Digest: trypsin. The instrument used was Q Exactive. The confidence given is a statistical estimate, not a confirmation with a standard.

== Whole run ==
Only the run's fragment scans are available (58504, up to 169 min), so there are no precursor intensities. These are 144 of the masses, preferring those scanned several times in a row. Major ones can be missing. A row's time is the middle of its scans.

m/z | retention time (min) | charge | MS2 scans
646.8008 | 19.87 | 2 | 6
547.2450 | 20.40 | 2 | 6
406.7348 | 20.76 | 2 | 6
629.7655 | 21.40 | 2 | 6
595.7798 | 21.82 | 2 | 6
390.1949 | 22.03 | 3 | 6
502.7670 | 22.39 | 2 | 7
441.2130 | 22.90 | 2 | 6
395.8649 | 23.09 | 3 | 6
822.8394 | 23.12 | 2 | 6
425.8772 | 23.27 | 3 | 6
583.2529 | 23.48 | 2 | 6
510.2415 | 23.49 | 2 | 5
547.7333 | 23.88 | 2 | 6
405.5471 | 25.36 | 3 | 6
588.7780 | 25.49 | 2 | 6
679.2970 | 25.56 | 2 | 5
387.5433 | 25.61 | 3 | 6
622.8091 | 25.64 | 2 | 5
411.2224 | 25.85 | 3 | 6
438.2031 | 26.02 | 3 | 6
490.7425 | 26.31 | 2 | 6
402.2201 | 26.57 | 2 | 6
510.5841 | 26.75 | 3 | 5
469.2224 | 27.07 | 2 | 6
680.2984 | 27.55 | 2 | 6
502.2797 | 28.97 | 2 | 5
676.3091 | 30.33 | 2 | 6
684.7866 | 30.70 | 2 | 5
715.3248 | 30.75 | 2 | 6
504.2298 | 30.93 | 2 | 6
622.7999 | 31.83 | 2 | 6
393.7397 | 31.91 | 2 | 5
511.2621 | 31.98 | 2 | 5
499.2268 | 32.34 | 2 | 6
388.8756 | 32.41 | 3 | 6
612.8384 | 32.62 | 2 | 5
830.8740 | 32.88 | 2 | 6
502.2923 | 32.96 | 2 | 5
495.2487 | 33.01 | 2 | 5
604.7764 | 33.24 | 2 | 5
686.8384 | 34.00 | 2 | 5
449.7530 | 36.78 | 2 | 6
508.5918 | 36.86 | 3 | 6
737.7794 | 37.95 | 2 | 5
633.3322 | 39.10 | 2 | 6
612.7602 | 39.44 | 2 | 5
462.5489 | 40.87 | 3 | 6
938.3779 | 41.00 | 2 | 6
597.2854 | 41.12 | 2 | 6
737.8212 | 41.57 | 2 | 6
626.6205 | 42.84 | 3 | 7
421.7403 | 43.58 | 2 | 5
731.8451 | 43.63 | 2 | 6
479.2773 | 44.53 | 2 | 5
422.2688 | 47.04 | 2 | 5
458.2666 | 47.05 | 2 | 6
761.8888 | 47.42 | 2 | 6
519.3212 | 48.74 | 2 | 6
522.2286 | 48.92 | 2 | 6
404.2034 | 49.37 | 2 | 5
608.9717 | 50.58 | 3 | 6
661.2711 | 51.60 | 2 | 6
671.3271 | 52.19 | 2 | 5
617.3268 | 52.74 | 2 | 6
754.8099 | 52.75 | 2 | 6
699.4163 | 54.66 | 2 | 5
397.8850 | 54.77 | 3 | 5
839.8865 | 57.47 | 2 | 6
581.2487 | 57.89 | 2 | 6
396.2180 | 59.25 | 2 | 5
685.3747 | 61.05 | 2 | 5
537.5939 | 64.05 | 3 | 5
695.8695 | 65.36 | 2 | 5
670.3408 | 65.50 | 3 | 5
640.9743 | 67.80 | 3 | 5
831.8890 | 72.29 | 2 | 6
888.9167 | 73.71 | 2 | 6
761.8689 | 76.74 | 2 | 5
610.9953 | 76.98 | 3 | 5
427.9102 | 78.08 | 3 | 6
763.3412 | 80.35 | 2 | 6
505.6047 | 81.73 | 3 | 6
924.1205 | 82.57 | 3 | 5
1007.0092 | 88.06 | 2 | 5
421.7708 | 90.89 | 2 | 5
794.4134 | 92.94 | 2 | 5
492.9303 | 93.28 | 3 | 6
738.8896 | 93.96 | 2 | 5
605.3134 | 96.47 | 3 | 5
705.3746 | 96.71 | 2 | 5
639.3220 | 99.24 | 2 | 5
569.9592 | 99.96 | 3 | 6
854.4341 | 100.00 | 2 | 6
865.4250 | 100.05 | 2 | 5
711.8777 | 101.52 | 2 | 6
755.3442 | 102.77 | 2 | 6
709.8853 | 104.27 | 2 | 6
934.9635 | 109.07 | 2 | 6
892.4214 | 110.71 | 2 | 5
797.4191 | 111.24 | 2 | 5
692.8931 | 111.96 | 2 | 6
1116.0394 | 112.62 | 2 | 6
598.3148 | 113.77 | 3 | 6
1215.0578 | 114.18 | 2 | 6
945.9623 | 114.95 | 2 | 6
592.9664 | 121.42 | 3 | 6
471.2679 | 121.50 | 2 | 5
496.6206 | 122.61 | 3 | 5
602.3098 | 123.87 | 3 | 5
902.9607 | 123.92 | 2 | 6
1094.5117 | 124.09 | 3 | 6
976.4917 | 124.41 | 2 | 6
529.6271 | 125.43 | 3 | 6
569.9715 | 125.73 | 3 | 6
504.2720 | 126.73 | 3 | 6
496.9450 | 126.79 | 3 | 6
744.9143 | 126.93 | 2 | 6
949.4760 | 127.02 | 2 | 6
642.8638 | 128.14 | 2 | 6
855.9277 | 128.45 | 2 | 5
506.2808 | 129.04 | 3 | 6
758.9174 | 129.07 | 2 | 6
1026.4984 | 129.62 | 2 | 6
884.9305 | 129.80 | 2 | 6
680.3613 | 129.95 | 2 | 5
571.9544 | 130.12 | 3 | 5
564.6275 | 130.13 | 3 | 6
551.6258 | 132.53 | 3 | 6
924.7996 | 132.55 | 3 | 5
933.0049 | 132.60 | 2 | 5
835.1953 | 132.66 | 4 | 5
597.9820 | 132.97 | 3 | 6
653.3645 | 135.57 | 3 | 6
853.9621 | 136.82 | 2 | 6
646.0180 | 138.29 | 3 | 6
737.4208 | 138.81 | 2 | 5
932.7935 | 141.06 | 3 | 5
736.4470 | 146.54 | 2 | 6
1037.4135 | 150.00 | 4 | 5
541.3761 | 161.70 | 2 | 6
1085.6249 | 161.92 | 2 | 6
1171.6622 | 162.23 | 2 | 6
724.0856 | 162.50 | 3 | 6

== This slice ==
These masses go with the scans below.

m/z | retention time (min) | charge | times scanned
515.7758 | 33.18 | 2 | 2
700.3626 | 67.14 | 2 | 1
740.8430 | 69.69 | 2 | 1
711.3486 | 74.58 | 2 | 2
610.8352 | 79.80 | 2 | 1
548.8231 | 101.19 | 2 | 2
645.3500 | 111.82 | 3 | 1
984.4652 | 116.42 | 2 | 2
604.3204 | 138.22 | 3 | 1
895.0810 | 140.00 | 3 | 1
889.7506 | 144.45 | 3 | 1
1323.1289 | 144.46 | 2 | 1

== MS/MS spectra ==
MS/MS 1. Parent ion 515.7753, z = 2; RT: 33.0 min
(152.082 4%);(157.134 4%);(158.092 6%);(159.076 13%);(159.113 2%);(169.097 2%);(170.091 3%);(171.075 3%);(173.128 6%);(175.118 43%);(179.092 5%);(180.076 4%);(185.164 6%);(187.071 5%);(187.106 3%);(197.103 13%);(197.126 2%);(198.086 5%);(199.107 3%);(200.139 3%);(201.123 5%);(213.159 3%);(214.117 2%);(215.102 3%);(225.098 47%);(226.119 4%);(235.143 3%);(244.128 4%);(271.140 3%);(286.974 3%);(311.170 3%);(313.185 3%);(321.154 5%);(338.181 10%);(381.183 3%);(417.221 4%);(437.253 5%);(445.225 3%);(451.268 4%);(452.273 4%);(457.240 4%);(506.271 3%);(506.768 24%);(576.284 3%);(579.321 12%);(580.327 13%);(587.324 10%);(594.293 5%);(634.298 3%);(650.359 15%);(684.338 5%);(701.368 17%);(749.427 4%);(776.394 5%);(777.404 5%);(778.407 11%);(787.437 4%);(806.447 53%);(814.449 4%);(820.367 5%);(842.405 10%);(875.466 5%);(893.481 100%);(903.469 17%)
Top hit: HSGVNVVYR - 99%
Matched peaks: {"y8": 893.481, "y7": 806.447, "b2": 225.098, "y1": 175.118, "prec-H2O²⁺": 506.768, "y5": 650.359, "a2": 197.103, "y2": 338.181, "y1-NH3": 158.092, "y2-NH3": 321.154, "b6": 594.293, "y8-H2O": 875.466, "y3": 437.253, "y6": 749.427, "int SGV-H2O": 226.119, "int SGV": 244.128, "int VNV": 313.185, "b6-H2O": 576.284, "b4": 381.183, "int GVN": 271.140, "int VN": 214.117}

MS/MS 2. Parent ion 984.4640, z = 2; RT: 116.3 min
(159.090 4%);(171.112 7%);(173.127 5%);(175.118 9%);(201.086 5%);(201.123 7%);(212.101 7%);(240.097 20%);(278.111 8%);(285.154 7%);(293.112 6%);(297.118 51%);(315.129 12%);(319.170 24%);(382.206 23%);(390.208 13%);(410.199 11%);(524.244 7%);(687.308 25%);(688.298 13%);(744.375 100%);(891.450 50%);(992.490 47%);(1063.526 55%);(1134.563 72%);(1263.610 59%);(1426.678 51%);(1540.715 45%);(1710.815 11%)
Top hit: EQGISFETANFPWAASGR - 90%
Matched peaks: {"y7": 744.375, "b3-H2O": 297.118, "y8": 891.450, "y14": 1540.715, "y3": 319.170, "b2-H2O": 240.097, "y4": 390.208, "b3": 315.129, "y16": 1710.815, "b4-H2O": 410.199, "y1": 175.118, "int IS": 201.123, "int GI": 171.112, "int IS-CO": 173.127, "immonium W": 159.090}

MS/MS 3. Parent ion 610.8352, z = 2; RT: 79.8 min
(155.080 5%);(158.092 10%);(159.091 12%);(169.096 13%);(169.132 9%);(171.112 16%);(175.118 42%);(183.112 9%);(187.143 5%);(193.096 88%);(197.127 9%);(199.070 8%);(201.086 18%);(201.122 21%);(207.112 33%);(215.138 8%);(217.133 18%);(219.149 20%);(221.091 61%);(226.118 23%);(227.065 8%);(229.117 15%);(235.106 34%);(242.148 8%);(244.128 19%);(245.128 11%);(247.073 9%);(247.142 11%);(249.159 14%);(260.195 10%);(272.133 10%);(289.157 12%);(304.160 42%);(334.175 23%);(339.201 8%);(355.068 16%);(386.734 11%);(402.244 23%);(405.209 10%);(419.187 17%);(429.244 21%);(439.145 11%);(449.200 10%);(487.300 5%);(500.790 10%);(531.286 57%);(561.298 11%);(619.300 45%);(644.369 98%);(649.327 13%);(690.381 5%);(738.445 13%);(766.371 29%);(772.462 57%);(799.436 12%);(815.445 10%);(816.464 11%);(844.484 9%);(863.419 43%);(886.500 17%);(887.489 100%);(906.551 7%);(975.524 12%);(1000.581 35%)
Top hit: no peptide assigned

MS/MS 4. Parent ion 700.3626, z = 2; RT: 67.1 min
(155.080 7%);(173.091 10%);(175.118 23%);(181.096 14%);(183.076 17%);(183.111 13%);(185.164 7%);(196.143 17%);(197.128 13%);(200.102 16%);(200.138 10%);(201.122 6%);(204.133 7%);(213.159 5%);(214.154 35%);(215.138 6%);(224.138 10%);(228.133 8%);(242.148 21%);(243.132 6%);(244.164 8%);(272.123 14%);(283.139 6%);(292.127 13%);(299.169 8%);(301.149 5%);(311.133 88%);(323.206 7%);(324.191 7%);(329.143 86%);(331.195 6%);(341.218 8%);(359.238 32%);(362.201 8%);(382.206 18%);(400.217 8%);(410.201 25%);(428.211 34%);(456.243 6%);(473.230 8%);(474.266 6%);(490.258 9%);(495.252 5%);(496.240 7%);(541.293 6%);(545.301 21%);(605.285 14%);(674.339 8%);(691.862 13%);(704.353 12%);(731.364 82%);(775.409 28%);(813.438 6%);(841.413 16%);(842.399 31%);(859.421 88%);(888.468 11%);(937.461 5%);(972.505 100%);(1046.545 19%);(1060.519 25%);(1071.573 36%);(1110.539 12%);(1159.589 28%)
Top hit: EAQVIQGEADALR - 99%
Matched peaks: {"y9": 972.505, "b3-H2O": 311.133, "y8": 859.421, "b3": 329.143, "y7": 731.364, "y10": 1071.573, "int IQ-CO": 214.154, "b4": 428.211, "y3": 359.238, "y8-NH3": 842.399, "b4-H2O": 410.201, "y1": 175.118, "y5": 545.301, "int IQ": 242.148, "b2-H2O": 183.076, "int AQ": 200.102, "y8-H2O": 841.413, "a2": 173.091, "int QV-CO": 200.138, "int QVI": 341.218, "int QV": 228.133, "int AQV": 299.169, "a4": 400.217, "y6": 674.339, "int VI-CO": 185.164, "y4": 474.266, "b5": 541.293, "int VI": 213.159, "a3": 301.149}

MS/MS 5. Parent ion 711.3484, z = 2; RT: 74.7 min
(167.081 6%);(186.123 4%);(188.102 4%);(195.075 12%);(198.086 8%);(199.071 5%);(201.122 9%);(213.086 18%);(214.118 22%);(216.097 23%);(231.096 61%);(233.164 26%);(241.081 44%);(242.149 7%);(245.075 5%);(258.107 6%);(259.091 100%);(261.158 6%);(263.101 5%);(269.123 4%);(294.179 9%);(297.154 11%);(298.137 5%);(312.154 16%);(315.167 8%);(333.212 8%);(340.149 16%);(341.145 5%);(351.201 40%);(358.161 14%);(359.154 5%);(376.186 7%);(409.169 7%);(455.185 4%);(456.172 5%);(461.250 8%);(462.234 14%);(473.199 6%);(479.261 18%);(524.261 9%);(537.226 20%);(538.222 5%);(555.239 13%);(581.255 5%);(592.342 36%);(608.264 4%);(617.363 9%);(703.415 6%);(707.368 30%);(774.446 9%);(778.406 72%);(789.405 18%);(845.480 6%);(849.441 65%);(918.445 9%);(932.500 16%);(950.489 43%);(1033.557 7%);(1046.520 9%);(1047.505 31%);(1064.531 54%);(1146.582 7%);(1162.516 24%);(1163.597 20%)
Top hit: Q[Deamidated]EVNTAADLQGFK - 99%
Matched peaks: {"b2": 259.091, "y7": 778.406, "y8": 849.441, "a2": 231.096, "y10": 1064.531, "b2-H2O": 241.081, "y9": 950.489, "y3": 351.201, "y5": 592.342, "y10-NH3": 1047.505, "y6": 707.368, "int NT": 216.097, "int VN": 214.118, "y11": 1163.597, "y4": 479.261, "b3-H2O": 340.149, "b3": 358.161, "y4-NH3": 462.234, "b5-H2O": 555.239, "int VNT-H2O": 297.154, "y10-H2O": 1046.520, "y10-NH3²⁺": 524.261, "y2": 294.179, "y4-H2O": 461.250, "int VNT": 315.167, "int NT-H2O": 198.086, "y11-NH3": 1146.582, "int LQ": 242.149, "int AAD": 258.107, "int TAAD": 359.154, "int NT-CO": 188.102, "int VN-CO": 186.123}

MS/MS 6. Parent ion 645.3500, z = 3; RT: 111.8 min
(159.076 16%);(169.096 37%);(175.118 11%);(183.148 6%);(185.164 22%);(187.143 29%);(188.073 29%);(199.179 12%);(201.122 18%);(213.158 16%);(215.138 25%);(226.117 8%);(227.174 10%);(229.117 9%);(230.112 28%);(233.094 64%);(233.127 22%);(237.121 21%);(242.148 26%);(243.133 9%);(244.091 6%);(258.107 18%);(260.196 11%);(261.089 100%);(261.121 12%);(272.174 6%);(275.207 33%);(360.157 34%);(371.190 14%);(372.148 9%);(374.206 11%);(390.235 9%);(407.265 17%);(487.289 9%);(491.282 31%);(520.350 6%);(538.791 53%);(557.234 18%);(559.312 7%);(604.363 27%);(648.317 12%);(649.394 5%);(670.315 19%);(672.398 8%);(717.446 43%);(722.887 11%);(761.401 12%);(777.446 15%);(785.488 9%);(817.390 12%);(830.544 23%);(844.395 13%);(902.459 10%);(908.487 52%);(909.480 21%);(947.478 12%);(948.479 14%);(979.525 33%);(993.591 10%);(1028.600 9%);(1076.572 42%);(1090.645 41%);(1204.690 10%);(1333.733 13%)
Top hit: MEVLQENPYILITDKK - 99%
Matched peaks: {"b2": 261.089, "a2": 233.094, "y6": 717.446, "y9": 1090.645, "b3": 360.157, "y2": 275.207, "y4": 491.282, "y5": 604.363, "int LQE": 371.190, "y11": 1333.733, "b7": 844.395, "y12-NH3²⁺": 722.887, "int PYI": 374.206, "y8": 993.591, "y10": 1204.690, "y3": 390.235, "int QEN": 372.148, "int PYIL": 487.289}

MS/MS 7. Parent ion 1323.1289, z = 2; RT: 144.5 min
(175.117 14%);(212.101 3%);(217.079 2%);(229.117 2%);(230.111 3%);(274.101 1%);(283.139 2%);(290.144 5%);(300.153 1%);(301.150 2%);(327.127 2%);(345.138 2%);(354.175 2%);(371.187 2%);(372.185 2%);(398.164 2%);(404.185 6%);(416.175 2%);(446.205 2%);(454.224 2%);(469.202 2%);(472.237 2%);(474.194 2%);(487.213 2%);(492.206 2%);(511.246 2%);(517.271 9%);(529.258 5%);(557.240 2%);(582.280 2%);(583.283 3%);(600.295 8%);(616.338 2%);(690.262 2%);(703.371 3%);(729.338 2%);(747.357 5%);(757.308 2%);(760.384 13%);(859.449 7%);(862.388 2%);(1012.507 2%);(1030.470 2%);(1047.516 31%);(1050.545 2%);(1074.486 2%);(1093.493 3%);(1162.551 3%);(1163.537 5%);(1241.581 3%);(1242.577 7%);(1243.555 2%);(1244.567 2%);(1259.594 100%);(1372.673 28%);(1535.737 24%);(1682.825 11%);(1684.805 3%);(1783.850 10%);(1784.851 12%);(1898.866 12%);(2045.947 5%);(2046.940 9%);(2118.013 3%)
Top hit: AALDTGAFDTFYLPDGMVGSVLNDR - 99%
Matched peaks: {"y12": 1259.594, "y10": 1047.516, "y13": 1372.673, "y14": 1535.737, "y1": 175.117, "y7": 760.384, "y16 isotope": 1784.851, "y17": 1898.866, "y15": 1682.825, "y16": 1783.850, "y4": 517.271, "y18 isotope": 2046.940, "b7": 600.295, "y8": 859.449, "y12-NH3": 1242.577, "y3": 404.185, "b8": 747.357, "b6": 529.258, "y18": 2045.947, "y2": 290.144, "y6": 703.371, "y11": 1162.551, "int TGA": 230.111, "int TGA-H2O": 212.101, "y12-H2O": 1241.581, "y23-NH3²⁺": 1243.555, "b7-H2O": 582.280, "y5": 616.338, "b4": 371.187, "int DTGA": 345.138, "b9": 862.388, "int DT": 217.079, "b5-H2O": 454.224, "b6-H2O": 511.246, "b8-H2O": 729.338, "b5": 472.237, "int LD": 229.117, "int DTG": 274.101, "int ALD": 300.153}

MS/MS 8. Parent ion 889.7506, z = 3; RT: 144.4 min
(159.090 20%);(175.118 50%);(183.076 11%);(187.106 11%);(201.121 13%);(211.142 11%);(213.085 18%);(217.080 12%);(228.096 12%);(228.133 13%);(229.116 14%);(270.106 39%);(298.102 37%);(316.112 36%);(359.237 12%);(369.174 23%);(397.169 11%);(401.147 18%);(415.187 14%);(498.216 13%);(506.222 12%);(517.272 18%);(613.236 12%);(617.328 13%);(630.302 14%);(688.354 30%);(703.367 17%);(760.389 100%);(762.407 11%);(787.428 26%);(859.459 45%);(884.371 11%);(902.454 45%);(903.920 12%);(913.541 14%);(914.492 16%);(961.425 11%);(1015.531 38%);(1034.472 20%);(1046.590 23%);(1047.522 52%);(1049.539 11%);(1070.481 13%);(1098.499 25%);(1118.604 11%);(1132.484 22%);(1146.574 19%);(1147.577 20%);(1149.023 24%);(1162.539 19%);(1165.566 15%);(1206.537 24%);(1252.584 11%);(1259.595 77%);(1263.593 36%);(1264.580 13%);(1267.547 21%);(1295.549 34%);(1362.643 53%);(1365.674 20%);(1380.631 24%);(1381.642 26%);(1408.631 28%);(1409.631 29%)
Compared with scan 7, the neutral mass is about 21.99 Da heavier. Recurring here: scan 7's y1, y4, y6, y7, y8, y10, y11 and y12. Shifted by that mass: scan 7's b9 to 884.371.
Top hit: AALDTGAFDTFYLPDGMVGSVLNDR with a sodium ion in place of a proton (+21.982 Da) (unlocalised) - 90%
Matched peaks: {"y7": 760.389, "y12": 1259.595, "y10": 1047.522, "y1": 175.118, "y8": 859.459, "int PDG": 270.106, "b12": 1295.549, "b13 isotope": 1409.631, "b13": 1408.631, "a13 isotope": 1381.642, "y20²⁺": 1098.499, "y21²⁺": 1149.023, "y22²⁺": 1206.537, "a13": 1380.631, "b11": 1132.484, "a12": 1267.547, "y18²⁺": 1034.472, "y11": 1162.539, "y4": 517.272, "int PDGM": 401.147, "y6": 703.367, "y12²⁺": 630.302, "b9": 884.371}

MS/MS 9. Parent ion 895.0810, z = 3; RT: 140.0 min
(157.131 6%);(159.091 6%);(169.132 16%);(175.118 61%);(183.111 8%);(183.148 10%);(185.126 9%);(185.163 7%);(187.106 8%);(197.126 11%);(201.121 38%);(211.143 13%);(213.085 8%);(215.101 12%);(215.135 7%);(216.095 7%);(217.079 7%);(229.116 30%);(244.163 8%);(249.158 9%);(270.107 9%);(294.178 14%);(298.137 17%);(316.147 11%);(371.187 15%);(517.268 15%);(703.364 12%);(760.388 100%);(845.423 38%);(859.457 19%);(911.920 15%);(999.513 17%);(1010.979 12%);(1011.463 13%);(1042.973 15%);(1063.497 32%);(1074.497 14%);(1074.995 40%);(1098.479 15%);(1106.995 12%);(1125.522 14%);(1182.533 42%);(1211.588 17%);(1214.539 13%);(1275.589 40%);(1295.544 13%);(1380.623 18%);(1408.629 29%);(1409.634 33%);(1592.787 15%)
Top hit: AALDTGAFDTFYLPDGM[Oxidation]VGSVLNDR and a sodium ion in place of a proton (+21.982 Da), position not fixed by the fragments - 40%; alternatively anything else - 60%
Matched peaks: {"y7": 760.388, "y1": 175.118, "y22-CH4SO²⁺": 1182.533, "y12": 1275.589, "b13 isotope": 1409.634, "b13": 1408.629, "y8": 859.457, "y12-CH4SO": 1211.588, "y10-CH4SO": 999.513, "y4": 517.268, "b4": 371.187, "y22²⁺": 1214.539, "b12": 1295.544, "y6": 703.364, "int PDG": 270.107}

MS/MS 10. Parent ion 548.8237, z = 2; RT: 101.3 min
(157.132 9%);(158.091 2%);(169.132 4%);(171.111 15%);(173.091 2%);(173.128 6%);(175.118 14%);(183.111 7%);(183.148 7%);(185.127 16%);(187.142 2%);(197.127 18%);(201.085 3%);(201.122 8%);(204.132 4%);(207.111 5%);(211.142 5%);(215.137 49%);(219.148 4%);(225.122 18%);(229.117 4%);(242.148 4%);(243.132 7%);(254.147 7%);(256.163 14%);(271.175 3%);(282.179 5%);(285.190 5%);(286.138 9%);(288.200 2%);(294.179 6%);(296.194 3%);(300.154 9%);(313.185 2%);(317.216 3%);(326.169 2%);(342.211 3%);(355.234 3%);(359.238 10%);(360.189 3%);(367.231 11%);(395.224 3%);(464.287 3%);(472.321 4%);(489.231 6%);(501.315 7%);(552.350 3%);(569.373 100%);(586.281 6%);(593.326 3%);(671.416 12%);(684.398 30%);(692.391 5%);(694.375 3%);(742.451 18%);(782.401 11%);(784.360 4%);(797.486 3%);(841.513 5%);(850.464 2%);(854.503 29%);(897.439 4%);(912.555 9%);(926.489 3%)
Top hit: ELGIDPIAIR - 99%
Matched peaks: {"y5": 569.373, "a2": 215.137, "y6": 684.398, "y8": 854.503, "b2-H2O": 225.122, "int IA": 185.127, "int LG": 171.111, "y1": 175.118, "y3": 359.238, "int IA-CO": 157.132, "b3": 300.154, "int GID": 286.138, "int ID-CO": 201.122, "int PI-CO": 183.148, "b2": 243.132, "int PI": 211.142, "int PIA": 282.179, "y5²⁺": 285.190, "y4": 472.321, "int ID": 229.117, "y7": 797.486, "y3-NH3": 342.211, "y5-NH3": 552.350, "y2-NH3": 271.175, "b4-H2O": 395.224, "int IDP": 326.169, "y1-NH3": 158.091, "y2": 288.200}

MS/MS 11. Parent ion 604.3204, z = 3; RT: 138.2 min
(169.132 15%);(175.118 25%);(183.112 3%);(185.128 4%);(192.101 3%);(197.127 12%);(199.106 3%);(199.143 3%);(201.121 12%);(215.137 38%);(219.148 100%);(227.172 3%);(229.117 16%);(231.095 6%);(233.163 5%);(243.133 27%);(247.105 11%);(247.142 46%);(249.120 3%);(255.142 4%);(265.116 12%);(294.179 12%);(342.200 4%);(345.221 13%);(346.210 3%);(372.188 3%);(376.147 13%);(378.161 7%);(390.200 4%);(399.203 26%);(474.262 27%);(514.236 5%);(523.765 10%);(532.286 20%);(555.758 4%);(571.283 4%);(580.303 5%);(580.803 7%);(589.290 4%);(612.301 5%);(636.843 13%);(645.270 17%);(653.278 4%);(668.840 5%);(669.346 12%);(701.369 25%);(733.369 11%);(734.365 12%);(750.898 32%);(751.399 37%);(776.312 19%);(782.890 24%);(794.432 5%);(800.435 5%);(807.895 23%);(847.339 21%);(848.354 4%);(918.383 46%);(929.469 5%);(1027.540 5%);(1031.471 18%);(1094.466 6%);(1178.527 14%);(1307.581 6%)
Top hit: unidentified

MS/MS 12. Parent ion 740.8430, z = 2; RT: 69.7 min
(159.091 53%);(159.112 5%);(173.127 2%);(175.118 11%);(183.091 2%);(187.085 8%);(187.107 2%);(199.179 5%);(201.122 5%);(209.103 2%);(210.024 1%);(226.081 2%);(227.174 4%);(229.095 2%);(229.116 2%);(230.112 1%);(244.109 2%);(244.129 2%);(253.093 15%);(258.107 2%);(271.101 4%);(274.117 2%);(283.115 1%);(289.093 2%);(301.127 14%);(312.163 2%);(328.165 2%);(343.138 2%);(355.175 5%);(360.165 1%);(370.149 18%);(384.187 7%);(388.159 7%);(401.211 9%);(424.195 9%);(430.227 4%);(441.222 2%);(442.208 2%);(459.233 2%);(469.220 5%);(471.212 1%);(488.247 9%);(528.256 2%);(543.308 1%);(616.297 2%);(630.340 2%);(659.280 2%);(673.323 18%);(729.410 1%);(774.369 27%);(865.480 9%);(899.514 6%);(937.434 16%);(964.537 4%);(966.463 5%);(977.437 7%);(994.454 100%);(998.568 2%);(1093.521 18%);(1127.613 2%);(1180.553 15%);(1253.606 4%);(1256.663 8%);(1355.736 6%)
Top hit: GGWSVGYTGQSPER - 99%
Matched peaks: {"y9": 994.454, "immonium W": 159.091, "y7": 774.369, "y6": 673.323, "y10": 1093.521, "b4-H2O": 370.149, "y8": 937.434, "y11": 1180.553, "b3": 301.127, "y1": 175.118, "y4": 488.247, "y3": 401.211, "b4": 388.159, "y3-NH3": 384.187, "int SV-CO": 159.112, "y8²⁺": 469.220, "int SV": 187.107, "int WS": 274.117, "int SVG": 244.129, "y5": 616.297, "int GW": 244.109, "b3-H2O": 283.115, "a4": 360.165}

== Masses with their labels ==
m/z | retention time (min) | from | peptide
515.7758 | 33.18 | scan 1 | HSGVNVVYR
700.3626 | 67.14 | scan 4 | EAQVIQGEADALR
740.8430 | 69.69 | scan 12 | GGWSVGYTGQSPER
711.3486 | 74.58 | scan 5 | Q[Deamidated]EVNTAADLQGFK
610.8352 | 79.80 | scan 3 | unknown
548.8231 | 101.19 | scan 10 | ELGIDPIAIR
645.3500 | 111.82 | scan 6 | MEVLQENPYILITDKK
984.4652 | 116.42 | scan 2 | EQGISFETANFPWAASGR
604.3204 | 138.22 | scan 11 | unknown
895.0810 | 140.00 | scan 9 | AALDTGAFDTFYLPDGM[Oxidation]VGSVLNDR, carrying a sodium ion in place of a proton (+21.982 Da) at an undetermined site (only a guess)
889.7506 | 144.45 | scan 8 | AALDTGAFDTFYLPDGMVGSVLNDR and a sodium ion in place of a proton (+21.982 Da), position not fixed by the fragments
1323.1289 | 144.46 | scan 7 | AALDTGAFDTFYLPDGMVGSVLNDR